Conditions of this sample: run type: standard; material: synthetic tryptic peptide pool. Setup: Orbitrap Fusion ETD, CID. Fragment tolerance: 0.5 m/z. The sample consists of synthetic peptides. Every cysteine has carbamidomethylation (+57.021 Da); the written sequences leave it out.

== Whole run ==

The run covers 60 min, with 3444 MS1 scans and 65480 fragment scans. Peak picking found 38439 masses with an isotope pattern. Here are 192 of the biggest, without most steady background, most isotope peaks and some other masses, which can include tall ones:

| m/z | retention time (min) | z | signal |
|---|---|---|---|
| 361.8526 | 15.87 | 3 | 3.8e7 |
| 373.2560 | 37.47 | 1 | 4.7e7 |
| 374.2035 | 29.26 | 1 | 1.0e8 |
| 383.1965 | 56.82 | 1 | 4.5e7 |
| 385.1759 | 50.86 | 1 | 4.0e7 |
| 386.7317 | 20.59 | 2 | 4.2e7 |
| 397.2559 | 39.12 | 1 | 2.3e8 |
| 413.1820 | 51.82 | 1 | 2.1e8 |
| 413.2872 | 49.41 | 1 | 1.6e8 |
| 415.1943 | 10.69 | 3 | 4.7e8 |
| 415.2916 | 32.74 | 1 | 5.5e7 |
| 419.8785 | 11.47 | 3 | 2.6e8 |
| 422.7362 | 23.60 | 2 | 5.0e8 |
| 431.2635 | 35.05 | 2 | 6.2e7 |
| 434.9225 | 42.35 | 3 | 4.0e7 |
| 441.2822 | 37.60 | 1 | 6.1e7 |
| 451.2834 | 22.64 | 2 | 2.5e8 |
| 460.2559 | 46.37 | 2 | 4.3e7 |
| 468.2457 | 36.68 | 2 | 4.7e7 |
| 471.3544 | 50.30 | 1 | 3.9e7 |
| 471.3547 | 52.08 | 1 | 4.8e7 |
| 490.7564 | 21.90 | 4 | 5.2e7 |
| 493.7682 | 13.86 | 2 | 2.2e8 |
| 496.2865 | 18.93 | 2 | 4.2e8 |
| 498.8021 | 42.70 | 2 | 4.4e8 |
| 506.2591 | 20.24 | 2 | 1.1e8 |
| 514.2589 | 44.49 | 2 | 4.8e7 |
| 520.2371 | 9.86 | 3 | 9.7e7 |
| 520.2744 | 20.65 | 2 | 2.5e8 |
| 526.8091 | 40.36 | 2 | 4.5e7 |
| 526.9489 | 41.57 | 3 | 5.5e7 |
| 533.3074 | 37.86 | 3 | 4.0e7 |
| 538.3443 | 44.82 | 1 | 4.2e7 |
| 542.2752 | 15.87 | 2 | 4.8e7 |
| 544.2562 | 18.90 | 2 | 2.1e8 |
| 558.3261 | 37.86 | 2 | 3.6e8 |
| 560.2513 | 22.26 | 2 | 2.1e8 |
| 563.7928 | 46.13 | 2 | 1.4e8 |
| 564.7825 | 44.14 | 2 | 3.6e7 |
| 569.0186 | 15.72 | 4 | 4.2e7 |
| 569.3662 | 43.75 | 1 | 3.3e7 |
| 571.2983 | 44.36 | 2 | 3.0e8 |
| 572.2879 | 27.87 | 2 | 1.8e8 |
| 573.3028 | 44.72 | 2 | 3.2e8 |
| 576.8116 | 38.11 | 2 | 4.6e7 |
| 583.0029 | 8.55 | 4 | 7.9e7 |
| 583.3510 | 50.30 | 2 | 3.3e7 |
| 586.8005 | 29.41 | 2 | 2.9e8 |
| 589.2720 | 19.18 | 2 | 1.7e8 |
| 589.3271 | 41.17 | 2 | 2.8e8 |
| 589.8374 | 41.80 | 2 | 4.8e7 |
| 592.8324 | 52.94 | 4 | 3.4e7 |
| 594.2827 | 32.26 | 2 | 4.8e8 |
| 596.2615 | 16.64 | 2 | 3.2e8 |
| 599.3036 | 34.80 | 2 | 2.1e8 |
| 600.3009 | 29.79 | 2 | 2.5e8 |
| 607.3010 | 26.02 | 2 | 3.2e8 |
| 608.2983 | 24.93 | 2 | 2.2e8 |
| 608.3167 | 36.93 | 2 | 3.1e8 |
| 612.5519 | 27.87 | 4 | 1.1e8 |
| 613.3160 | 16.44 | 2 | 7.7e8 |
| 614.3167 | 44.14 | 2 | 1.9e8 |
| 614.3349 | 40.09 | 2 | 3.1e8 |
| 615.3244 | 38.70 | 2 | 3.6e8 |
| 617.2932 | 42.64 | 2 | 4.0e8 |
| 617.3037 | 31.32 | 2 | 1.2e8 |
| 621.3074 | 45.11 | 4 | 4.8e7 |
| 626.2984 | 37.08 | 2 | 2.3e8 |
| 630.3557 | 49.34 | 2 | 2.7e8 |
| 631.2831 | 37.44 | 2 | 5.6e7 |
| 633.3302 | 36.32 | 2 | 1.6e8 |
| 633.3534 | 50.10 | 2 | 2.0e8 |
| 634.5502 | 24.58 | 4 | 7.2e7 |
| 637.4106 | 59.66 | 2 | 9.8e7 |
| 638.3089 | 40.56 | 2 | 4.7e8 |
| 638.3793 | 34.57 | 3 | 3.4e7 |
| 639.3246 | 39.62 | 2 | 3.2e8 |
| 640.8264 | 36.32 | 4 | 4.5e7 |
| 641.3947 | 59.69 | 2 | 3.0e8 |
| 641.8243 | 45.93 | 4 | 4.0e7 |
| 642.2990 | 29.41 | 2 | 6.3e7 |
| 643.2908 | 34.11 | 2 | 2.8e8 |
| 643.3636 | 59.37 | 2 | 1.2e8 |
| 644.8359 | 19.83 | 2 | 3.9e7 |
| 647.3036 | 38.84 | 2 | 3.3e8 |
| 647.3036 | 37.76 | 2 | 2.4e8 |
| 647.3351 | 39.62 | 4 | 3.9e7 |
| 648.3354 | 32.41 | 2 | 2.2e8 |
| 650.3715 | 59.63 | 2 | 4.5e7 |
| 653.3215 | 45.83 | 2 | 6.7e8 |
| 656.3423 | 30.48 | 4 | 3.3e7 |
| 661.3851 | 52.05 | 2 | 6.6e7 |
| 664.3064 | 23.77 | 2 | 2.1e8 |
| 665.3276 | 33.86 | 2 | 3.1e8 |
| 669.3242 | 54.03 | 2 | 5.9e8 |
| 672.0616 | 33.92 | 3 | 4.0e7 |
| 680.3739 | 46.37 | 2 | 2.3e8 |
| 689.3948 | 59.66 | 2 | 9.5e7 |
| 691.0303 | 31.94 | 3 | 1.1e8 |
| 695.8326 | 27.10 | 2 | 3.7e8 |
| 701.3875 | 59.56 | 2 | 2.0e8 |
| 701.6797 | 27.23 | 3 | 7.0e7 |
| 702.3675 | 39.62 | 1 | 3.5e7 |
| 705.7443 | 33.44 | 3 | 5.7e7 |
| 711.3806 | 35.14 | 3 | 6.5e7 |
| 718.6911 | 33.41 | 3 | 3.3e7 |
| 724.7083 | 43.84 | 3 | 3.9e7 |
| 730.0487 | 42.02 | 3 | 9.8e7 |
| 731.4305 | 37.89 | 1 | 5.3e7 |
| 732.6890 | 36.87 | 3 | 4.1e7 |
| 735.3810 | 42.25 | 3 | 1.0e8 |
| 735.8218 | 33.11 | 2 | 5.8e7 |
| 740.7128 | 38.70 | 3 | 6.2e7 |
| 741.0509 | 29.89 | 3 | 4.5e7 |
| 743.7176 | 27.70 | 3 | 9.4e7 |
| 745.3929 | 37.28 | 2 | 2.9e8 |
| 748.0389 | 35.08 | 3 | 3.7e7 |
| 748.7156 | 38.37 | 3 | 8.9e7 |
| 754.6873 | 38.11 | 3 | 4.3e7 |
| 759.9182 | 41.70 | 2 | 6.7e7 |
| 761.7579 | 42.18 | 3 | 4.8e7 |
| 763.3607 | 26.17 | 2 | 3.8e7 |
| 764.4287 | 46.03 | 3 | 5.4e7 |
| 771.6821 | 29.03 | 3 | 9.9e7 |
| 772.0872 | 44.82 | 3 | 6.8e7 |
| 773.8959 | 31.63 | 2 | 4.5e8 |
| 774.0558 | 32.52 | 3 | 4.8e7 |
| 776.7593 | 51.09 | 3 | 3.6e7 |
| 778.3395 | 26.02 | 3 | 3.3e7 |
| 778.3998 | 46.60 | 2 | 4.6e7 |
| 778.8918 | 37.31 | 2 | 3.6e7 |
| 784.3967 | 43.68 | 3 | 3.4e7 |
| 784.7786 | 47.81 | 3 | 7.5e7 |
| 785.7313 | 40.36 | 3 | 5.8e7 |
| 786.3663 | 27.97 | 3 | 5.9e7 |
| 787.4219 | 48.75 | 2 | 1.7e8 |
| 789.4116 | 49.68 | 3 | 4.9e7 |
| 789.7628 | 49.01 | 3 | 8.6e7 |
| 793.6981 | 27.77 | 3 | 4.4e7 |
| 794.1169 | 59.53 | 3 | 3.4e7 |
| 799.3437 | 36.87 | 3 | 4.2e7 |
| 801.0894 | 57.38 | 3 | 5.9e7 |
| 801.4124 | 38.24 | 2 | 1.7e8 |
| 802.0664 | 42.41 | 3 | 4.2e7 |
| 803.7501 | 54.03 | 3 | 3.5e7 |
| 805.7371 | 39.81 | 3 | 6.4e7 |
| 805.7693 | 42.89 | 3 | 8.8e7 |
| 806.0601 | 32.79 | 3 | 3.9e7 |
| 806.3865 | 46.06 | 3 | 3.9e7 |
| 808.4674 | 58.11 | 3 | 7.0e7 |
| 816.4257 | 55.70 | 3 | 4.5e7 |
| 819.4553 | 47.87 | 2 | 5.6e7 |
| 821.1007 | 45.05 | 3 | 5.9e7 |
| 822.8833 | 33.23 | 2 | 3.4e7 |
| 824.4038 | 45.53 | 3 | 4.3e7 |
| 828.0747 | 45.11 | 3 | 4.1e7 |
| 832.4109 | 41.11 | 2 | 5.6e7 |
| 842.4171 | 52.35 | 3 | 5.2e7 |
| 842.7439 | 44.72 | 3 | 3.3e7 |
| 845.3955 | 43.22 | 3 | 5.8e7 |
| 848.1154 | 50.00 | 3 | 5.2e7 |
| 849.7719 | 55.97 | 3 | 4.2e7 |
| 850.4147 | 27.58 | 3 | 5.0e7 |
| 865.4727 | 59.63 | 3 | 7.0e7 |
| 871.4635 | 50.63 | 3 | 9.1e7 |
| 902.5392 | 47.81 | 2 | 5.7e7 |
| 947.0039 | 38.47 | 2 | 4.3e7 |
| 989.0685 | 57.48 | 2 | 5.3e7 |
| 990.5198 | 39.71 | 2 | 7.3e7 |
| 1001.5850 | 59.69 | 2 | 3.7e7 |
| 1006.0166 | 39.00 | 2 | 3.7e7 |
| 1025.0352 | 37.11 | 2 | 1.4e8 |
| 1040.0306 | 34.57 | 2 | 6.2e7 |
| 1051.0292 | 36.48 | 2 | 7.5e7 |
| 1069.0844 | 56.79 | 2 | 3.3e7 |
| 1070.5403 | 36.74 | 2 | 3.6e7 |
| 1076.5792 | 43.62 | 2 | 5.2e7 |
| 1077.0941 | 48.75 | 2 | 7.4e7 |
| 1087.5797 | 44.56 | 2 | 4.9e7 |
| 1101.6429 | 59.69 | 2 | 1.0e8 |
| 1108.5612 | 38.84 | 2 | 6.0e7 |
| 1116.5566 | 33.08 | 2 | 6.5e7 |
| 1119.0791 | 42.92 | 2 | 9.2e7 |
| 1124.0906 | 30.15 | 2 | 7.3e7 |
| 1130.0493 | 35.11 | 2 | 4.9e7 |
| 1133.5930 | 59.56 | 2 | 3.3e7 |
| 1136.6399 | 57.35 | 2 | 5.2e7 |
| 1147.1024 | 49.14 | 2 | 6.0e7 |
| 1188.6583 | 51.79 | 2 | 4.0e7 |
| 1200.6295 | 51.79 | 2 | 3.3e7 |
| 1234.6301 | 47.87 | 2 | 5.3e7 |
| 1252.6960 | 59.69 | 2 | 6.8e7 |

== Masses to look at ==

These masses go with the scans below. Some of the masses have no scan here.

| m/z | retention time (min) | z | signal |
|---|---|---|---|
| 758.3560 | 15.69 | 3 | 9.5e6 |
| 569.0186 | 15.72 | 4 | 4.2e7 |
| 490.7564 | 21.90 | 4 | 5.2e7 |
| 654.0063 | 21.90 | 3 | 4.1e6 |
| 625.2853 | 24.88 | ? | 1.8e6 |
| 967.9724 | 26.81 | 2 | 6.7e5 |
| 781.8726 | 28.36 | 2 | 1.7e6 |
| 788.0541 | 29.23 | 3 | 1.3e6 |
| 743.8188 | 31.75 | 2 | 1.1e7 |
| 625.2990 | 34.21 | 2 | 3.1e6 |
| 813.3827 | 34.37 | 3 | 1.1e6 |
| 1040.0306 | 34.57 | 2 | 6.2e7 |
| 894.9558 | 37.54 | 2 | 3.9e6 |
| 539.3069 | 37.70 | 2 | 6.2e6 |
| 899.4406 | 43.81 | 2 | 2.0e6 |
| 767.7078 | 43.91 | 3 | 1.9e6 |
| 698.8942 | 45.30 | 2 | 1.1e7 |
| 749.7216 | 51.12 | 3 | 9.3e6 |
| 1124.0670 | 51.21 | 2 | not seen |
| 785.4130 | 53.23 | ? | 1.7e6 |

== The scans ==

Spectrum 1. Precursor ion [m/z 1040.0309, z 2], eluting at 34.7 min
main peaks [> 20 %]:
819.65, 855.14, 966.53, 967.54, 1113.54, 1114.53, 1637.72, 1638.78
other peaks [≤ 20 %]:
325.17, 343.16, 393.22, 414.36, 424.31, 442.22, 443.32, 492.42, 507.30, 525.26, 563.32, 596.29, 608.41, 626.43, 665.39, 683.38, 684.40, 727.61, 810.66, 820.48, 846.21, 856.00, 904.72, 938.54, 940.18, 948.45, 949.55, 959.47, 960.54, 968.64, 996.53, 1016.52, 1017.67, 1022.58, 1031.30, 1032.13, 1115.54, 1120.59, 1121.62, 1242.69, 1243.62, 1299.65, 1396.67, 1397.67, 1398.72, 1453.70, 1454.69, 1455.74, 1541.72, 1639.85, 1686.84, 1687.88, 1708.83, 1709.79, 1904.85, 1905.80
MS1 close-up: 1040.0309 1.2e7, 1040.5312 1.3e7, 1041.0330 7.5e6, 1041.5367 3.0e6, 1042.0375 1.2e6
Assignment: VTAVAPSGPGEPGPPSDAVFAR (very strong)
Annotation: 343.16: a4, 393.22: y3, 424.31: b5-H2O, 442.22: b5, 443.32: b5 iso1, 563.32: y5, 608.41: b7-H2O, 626.43: b7, 665.39: b8-H2O, 683.38: b8, 684.40: b8 iso1, 727.61: y15^2+, 819.65: y17^2+, 855.14: y18^2+, 904.72: y19^2+, 940.18: y20^2+, 948.45: b11-H2O, 949.55: b11-H2O iso1, 959.47: y9, 960.54: y9 iso1, 966.53: b11, 967.54: b11 iso1, 1016.52: y10, 1113.54: y11, 1114.53: y11 iso1, 1120.59: b13, 1121.62: b13 iso1, 1242.69: y12, 1243.62: y12 iso1, 1299.65: y13, 1396.67: y14, 1397.67: y14 iso1, 1453.70: y15, 1454.69: y15 iso1, 1637.72: y17, 1638.78: y17 iso1, 1686.84: b19, 1687.88: b19 iso1, 1708.83: y18, 1904.85: b21, 1905.80: b21 iso1

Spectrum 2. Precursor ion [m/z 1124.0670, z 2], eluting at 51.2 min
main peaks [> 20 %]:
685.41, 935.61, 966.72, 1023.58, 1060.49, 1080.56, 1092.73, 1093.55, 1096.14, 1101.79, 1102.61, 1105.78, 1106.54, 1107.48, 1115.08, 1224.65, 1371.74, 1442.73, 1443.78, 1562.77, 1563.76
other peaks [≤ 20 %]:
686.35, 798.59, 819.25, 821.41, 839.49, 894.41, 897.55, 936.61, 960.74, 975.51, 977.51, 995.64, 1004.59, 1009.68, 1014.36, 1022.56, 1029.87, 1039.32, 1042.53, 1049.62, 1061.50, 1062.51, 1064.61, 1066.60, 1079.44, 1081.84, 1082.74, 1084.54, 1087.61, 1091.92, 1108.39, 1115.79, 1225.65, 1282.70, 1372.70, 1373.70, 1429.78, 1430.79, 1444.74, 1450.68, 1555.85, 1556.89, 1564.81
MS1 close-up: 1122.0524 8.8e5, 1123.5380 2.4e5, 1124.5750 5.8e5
Assignment: MGNELFLAFTTSHLPLAEQK (strong)
Annotation: 685.41: y6, 686.35: y6 iso1, 798.59: y7, 935.61: y8, 936.61: y8 iso1, 1004.59: y9-H2O, 1022.56: y9, 1023.58: b9, 1106.54: b10-H2O, 1107.48: b10-H2O iso1, 1115.08: p-H2O^2+, 1224.65: y11, 1371.74: y12, 1372.70: y12 iso1, 1442.73: y13, 1443.78: y13 iso1, 1555.85: y14, 1556.89: y14 iso1, 1562.77: b14, 1563.76: b14 iso1

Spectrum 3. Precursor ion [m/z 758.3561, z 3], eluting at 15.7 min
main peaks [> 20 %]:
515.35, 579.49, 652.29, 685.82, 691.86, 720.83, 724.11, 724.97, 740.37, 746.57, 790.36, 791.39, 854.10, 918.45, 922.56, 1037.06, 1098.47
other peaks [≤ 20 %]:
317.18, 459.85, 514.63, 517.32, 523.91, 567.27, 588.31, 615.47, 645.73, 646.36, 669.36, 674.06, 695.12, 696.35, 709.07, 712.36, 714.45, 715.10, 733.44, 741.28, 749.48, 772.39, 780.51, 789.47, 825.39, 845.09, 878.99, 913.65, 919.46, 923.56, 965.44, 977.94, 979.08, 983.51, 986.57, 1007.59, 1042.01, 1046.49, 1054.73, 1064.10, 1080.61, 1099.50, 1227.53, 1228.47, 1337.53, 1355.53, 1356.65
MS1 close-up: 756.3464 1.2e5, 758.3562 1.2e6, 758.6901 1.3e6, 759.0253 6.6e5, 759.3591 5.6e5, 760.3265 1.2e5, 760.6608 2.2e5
Assignment: LSTQHEESADEQKGSEAEGLK (very strong)
Annotation: 317.18: y3, 459.85: y9^2+, 517.32: y5, 523.91: y10^2+, 567.27: b5, 579.49: y11-H2O^2+, 588.31: y11^2+, 615.47: y17^3+, 645.73: y12^2+, 646.36: y6, 669.36: b12-H2O^2+, 691.86: y19^3+, 720.83: y20^3+, 724.97: y14^2+, 733.44: y7 or b13-H2O^2+, 772.39: y8-H2O, 780.51: y15-H2O^2+, 789.47: y15^2+, 790.36: y8, 791.39: y8 iso1, 825.39: b7, 854.10: y16^2+, 878.99: b16^2+, 918.45: y9, 919.46: y9 iso1, 922.56: y17^2+, 965.44: b9-H2O, 979.08: b18^2+, 983.51: b9, 986.57: y18^2+, 1007.59: b19^2+, 1037.06: y19^2+, 1046.49: y10, 1064.10: b20^2+, 1080.61: y20^2+, 1098.47: b10, 1099.50: b10 iso1, 1227.53: b11, 1228.47: b11 iso1, 1337.53: b12-H2O, 1355.53: b12, 1356.65: b12 iso1

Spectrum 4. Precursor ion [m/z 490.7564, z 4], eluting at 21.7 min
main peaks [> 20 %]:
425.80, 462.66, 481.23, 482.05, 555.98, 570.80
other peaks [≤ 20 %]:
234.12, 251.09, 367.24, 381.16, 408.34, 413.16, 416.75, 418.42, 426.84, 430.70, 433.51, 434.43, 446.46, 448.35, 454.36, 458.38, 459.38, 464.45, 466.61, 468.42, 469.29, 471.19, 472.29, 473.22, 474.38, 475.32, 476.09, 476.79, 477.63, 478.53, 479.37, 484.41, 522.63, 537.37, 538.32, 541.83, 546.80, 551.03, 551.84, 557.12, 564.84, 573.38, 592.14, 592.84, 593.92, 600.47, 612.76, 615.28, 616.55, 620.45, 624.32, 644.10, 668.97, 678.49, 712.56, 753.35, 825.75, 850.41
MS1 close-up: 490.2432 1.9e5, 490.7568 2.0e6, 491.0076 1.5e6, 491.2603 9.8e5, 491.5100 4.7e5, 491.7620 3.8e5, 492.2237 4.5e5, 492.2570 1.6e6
Assignment: LHGSAASHVLHPESGLGYK (very strong)
Annotation: 251.09: b2, 425.80: y8^2+, 446.46: y12^3+ or b13^3+, 478.53: b10-H2O^2+, 541.83: y10-H2O^2+, 551.03: y10^2+ or b17^3+, 555.98: b11^2+, 570.80: y17^3+, 600.47: y11^2+, 616.55: y18^3+, 624.32: y6 or b7, 753.35: y7, 850.41: y8

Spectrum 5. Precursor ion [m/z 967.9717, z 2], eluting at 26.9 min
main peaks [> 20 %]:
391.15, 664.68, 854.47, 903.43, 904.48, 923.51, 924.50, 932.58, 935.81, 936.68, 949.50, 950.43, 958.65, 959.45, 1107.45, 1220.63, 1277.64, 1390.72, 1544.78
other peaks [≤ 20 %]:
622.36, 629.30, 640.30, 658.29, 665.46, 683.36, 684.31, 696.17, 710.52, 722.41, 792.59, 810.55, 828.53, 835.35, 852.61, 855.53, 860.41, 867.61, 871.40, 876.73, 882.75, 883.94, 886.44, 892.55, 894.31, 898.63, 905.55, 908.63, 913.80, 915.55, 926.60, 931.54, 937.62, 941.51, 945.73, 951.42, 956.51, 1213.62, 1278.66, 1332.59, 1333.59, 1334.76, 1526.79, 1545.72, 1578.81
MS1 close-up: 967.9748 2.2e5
Assignment: APSTSTLGLQQETTEPM[Oxidation]K (very strong)
Annotation: 391.15: y3, 640.30: b7-H2O, 658.29: b7, 696.17: y12^2+, 722.41: y6, 810.55: b9-H2O, 828.53: b9, 923.51: y17-H2O^2+, 932.58: y17^2+, 956.51: b10, 958.65: p-H2O^2+, 1107.45: y9, 1213.62: b12, 1220.63: y10, 1277.64: y11, 1278.66: y11 iso1, 1390.72: y12, 1526.79: b15-H2O, 1544.78: b15, 1545.72: b15 iso1, 1578.81: y14

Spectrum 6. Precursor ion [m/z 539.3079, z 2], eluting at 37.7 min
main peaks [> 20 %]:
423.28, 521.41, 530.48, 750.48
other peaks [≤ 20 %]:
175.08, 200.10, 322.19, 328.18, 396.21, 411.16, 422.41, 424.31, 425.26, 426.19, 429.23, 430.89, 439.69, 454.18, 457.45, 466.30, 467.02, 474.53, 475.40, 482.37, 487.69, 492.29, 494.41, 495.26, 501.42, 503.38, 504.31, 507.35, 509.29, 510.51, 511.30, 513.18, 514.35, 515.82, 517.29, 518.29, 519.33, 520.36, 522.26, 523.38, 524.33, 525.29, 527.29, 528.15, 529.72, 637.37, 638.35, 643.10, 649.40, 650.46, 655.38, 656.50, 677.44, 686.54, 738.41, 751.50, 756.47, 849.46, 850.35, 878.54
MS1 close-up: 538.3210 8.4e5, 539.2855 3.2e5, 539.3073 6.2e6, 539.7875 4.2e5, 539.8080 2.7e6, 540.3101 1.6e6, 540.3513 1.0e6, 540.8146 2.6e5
Assignment: AGAQTLLTFR (very strong)
Annotation: 175.08: y1, 200.10: b3, 322.19: y2, 328.18: b4, 411.16: b5-H2O, 423.28: y3, 424.31: y3 iso1, 429.23: b5, 430.89: y7-H2O^2+, 439.69: y7^2+, 518.29: y4-H2O, 524.33: b6-H2O, 530.48: p-H2O^2+, 637.37: b7-H2O, 649.40: y5, 650.46: y5 iso1, 655.38: b7, 656.50: b7 iso1, 738.41: b8-H2O, 750.48: y6, 751.50: y6 iso1, 756.47: b8, 878.54: y7

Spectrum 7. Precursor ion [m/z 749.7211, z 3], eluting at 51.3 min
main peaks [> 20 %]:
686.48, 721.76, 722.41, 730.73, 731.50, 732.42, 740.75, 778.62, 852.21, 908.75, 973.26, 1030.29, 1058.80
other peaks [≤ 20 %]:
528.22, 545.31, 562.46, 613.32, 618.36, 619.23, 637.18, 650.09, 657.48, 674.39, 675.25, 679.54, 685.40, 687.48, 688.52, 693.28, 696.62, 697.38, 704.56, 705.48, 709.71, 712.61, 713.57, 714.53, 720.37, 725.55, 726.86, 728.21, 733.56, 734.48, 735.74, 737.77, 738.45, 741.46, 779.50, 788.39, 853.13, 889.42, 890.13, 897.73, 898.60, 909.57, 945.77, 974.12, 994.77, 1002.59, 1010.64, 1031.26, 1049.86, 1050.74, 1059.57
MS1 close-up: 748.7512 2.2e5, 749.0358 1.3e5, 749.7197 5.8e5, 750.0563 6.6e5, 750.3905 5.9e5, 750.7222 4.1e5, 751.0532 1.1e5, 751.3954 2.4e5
Assignment: MGNELFLAFTTSHLPLAEQK (very strong)
Annotation: 528.22: b5-NH3, 545.31: b5, 613.32: b11^2+ or y11^2+, 674.39: b6-H2O, 675.25: b6-NH3, 685.40: y6, 686.48: y12^2+, 721.76: y13^2+, 725.55: b13^2+, 778.62: y14^2+, 788.39: b7-NH3, 852.21: y15^2+, 908.75: y16^2+, 973.26: y17^2+, 1030.29: y18^2+, 1058.80: y19^2+

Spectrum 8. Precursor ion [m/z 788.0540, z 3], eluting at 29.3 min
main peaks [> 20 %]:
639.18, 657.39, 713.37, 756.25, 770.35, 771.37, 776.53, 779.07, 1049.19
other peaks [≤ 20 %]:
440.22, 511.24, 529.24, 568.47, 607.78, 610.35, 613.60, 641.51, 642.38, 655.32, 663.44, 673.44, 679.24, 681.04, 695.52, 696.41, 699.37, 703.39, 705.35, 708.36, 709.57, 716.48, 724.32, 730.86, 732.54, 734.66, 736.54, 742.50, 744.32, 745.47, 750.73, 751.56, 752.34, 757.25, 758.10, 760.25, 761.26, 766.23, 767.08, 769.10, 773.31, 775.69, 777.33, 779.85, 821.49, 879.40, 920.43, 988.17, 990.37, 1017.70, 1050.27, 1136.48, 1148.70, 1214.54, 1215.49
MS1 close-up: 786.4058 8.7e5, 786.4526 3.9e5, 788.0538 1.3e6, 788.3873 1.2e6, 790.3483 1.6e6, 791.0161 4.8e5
Assignment: QVHETLLVVEPTHSSPEGSCR (moderate)
Annotation: 440.22: y8^2+, 607.78: y11^2+, 663.44: y12-H2O^2+, 705.35: y6, 708.36: b6, 742.50: b13^2+, 821.49: b7, 879.40: y8, 920.43: b8, 1148.70: b10, 1214.54: y11, 1215.49: y11 iso1

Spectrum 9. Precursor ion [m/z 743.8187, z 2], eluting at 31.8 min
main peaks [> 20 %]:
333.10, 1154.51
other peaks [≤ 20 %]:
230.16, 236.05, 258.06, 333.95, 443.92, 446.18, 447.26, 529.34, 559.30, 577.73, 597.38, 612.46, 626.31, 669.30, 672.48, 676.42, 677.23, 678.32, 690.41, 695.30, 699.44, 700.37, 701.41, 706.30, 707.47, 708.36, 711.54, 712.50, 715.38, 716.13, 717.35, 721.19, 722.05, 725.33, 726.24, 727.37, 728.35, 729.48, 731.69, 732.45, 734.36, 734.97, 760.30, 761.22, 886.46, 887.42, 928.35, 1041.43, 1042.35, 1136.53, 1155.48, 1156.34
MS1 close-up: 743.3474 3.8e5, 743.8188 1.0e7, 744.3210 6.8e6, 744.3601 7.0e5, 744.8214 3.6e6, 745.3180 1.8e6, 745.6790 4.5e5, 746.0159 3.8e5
Assignment: M[Oxidation]DSHSGEPALLPCG (very strong)
Annotation: 236.05: y2, 333.10: y3, 446.18: y4, 447.26: y4 iso1, 626.31: b12^2+, 706.30: b13^2+, 727.37: y7, 728.35: y7 iso1, 734.97: p-H2O^2+, 760.30: b7, 761.22: b7 iso1, 928.35: b9, 1041.43: b10, 1042.35: b10 iso1, 1154.51: b11, 1155.48: b11 iso1

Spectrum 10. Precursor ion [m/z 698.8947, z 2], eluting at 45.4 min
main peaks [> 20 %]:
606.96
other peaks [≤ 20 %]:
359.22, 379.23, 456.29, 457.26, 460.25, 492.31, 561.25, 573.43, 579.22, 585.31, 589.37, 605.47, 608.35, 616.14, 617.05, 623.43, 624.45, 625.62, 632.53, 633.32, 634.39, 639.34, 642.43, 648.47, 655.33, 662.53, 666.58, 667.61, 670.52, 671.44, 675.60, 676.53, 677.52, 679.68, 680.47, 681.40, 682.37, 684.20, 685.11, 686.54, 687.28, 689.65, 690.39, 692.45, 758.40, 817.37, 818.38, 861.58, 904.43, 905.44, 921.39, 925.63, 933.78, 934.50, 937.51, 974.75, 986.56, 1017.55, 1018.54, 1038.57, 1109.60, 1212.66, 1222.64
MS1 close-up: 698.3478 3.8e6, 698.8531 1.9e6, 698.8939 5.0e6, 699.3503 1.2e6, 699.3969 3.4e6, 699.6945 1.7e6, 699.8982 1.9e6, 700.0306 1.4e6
Assignment: LAPEDLANLTALR (very strong)
Annotation: 359.22: y3, 460.25: y4, 573.43: y5, 606.96: y11^2+, 639.34: b6, 689.65: p-H2O^2+, 758.40: y7, 937.51: b9, 986.56: y9, 1038.57: b10, 1109.60: b11, 1212.66: y11, 1222.64: b12

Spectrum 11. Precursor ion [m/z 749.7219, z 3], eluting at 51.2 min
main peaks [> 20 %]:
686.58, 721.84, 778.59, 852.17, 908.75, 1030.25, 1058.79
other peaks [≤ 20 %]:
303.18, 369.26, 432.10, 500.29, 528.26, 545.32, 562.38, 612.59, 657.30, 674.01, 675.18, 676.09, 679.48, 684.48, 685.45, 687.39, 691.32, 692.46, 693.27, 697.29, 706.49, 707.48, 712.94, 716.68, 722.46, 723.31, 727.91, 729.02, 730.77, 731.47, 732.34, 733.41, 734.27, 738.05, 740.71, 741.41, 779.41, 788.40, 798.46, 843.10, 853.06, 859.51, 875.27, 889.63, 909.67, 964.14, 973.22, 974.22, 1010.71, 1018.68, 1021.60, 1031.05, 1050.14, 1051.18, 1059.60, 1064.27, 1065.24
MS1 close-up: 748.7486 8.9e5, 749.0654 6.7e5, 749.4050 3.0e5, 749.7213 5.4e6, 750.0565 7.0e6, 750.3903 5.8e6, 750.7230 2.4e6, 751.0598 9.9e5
Same precursor as scan 7 and at about the same time. Recurring here: scan 7's y12^2+, y13^2+, y14^2+, y15^2+, y16^2+, y17^2+, y18^2+ and y19^2+.
Assignment: MGNELFLAFTTSHLPLAEQK (very strong)
Annotation: 303.18: b3, 432.10: b4, 528.26: b5-NH3, 545.32: b5, 685.45: y6, 686.58: y12^2+, 692.46: b6, 693.27: b6 iso1, 721.84: y13^2+, 778.59: y14^2+, 788.40: b7-NH3, 798.46: y7, 852.17: y15^2+, 908.75: y16^2+, 973.22: y17^2+, 1030.25: y18^2+, 1058.79: y19^2+

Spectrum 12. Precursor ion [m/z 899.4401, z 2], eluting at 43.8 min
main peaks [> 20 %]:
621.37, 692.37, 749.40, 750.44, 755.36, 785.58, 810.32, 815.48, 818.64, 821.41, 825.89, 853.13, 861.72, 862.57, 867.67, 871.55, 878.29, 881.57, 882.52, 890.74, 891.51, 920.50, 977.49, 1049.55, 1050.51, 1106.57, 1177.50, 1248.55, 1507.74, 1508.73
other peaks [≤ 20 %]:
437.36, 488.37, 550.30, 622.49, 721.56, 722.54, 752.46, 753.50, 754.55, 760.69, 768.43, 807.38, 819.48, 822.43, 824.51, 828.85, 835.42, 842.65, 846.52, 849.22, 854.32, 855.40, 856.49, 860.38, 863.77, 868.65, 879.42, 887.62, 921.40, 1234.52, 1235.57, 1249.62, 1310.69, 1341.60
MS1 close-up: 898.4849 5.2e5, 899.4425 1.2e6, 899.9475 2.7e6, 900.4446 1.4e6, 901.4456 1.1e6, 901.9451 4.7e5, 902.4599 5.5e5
Assignment: DLAHLAAEVEGKCLQSG (very strong)
Annotation: 437.36: b4, 550.30: b5, 621.37: b6, 692.37: y6 or b7, 749.40: y7, 754.55: b14^2+, 785.58: y15^2+, 818.64: b15^2+, 821.41: b8, 822.43: b8 iso1, 860.38: y8-H2O, 878.29: y8, 879.42: y8 iso1, 890.74: p-H2O^2+, 920.50: b9, 921.40: b9 iso1, 977.49: y9, 1049.55: b10, 1050.51: b10 iso1, 1106.57: y10 or b11, 1177.50: y11, 1234.52: b12, 1235.57: b12 iso1, 1248.55: y12, 1249.62: y12 iso1, 1507.74: b14, 1508.73: b14 iso1

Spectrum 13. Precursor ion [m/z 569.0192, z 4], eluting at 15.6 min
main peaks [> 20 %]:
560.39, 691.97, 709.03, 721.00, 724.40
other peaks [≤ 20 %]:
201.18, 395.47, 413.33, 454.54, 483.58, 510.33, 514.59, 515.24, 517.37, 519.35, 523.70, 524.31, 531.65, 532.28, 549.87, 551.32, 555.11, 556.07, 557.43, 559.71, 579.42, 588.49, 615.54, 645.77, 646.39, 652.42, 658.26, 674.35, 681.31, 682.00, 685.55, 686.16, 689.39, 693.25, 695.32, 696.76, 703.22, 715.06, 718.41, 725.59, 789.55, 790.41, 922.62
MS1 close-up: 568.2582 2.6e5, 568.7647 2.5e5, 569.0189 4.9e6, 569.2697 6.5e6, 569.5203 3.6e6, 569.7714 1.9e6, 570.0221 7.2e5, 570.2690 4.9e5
The same neutral mass as scan 3, at another charge and at about the same time. Shared peaks include scan 3's y8, y11^2+, y12^2+, y15^2+, y17^2+, y17^3+, y19^3+ and y20^3+.
Assignment: LSTQHEESADEQKGSEAEGLK (very strong)
Annotation: 514.59: b14^3+, 515.24: y10-H2O^2+ or y10-NH3^2+, 588.49: y11^2+, 615.54: y17^3+, 645.77: y12^2+, 646.39: y6, 658.26: y18^3+, 681.31: y13^2+, 691.97: y19^3+, 721.00: y20^3+, 724.40: y14^2+, 789.55: y15^2+, 790.41: y8, 922.62: y17^2+

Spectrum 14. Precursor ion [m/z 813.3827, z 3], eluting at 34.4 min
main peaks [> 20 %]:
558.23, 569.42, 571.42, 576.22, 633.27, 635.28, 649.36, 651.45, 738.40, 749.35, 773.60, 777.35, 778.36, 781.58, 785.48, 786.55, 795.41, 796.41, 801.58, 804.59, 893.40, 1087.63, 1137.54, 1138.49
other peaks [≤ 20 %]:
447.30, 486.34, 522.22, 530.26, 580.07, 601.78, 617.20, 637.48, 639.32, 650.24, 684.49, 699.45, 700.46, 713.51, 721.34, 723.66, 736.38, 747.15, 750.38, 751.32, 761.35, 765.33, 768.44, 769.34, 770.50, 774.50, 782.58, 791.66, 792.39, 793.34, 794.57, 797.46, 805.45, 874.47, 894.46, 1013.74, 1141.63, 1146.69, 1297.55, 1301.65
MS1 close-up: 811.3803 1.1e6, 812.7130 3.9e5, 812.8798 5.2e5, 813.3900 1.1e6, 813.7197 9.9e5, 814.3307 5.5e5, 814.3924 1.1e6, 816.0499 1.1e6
Assignment: QVRVVGVTCAACPFPCM[Oxidation]NDLK (strong)
Annotation: 447.30: y7^2+, 569.42: y9^2+, 571.42: b11^2+, 639.32: b6, 649.36: y10^2+, 651.45: b12^2+, 738.40: b7, 773.60: b14^2+, 778.36: y6-H2O, 893.40: y7, 894.46: y7 iso1, 1137.54: y9, 1138.49: y9 iso1, 1141.63: b11, 1146.69: b20^2+ or y20-H2O^2+, 1297.55: y10, 1301.65: b12

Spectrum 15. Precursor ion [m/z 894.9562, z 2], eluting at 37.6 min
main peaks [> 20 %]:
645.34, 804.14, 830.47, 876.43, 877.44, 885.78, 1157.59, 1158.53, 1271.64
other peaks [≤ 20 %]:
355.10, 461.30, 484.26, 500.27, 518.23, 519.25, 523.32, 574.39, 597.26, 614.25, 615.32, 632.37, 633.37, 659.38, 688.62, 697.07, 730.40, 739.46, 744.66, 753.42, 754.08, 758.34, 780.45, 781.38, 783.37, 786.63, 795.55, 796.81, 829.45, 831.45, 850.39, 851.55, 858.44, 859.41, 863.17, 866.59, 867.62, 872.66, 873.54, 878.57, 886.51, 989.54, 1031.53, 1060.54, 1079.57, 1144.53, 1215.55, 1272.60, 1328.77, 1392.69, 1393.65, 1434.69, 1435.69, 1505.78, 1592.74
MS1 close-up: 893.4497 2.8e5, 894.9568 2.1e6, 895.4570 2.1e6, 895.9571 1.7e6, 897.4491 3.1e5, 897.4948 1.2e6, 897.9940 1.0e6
Assignment: PVGTYNPACALALNEAK (very strong)
Annotation: 355.10: b4, 461.30: y4, 500.27: b5-H2O, 518.23: b5, 574.39: y5, 614.25: b6-H2O, 615.32: b6-NH3, 632.37: b6, 633.37: b6 iso1, 645.34: y6, 758.34: y7, 783.37: b8-NH3, 796.81: y15^2+, 829.45: y8, 885.78: p-H2O^2+, 989.54: y9, 1031.53: b10, 1060.54: y10, 1144.53: b11, 1157.59: y11, 1158.53: y11 iso1, 1215.55: b12, 1271.64: y12, 1272.60: y12 iso1, 1328.77: b13, 1434.69: y13, 1435.69: y13 iso1, 1592.74: y15

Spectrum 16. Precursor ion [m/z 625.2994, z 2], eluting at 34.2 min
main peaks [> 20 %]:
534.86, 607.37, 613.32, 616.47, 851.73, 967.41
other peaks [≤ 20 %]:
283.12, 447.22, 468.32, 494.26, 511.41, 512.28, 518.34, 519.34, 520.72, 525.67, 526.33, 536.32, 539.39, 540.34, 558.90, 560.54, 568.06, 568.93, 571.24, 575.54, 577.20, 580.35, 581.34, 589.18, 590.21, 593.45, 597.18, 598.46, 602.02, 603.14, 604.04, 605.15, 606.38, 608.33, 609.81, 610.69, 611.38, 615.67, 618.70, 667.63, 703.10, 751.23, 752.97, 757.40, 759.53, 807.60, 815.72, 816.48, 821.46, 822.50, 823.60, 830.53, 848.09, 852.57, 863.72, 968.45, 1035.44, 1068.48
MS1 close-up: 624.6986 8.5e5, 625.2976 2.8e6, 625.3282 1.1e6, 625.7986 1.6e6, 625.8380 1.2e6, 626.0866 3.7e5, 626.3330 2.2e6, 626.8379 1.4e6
Assignment: DVTLCHQLTY (strong)
Annotation: 283.12: y2, 518.34: y8^2+, 534.86: b9^2+, 571.24: b5-H2O, 589.18: b5, 616.47: p-H2O^2+, 821.46: y6, 822.50: y6 iso1, 967.41: b8, 968.45: b8 iso1, 1035.44: y8, 1068.48: b9

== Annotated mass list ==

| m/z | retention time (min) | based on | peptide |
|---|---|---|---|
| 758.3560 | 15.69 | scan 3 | LSTQHEESADEQKGSEAEGLK |
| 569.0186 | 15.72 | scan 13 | LSTQHEESADEQKGSEAEGLK |
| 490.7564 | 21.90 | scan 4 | LHGSAASHVLHPESGLGYK |
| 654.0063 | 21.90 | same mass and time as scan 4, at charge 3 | LHGSAASHVLHPESGLGYK |
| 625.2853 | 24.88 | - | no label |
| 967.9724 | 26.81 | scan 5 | APSTSTLGLQQETTEPM[Oxidation]K |
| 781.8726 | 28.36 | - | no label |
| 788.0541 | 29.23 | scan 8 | QVHETLLVVEPTHSSPEGSCR (uncertain) |
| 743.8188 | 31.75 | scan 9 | M[Oxidation]DSHSGEPALLPCG |
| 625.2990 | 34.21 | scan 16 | DVTLCHQLTY |
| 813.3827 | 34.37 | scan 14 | QVRVVGVTCAACPFPCM[Oxidation]NDLK |
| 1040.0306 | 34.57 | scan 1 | VTAVAPSGPGEPGPPSDAVFAR |
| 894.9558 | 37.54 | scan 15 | PVGTYNPACALALNEAK |
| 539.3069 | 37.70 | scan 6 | AGAQTLLTFR |
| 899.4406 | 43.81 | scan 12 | DLAHLAAEVEGKCLQSG |
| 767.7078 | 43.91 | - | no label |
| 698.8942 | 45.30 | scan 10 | LAPEDLANLTALR |
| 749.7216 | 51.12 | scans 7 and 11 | MGNELFLAFTTSHLPLAEQK |
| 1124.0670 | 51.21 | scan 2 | MGNELFLAFTTSHLPLAEQK |
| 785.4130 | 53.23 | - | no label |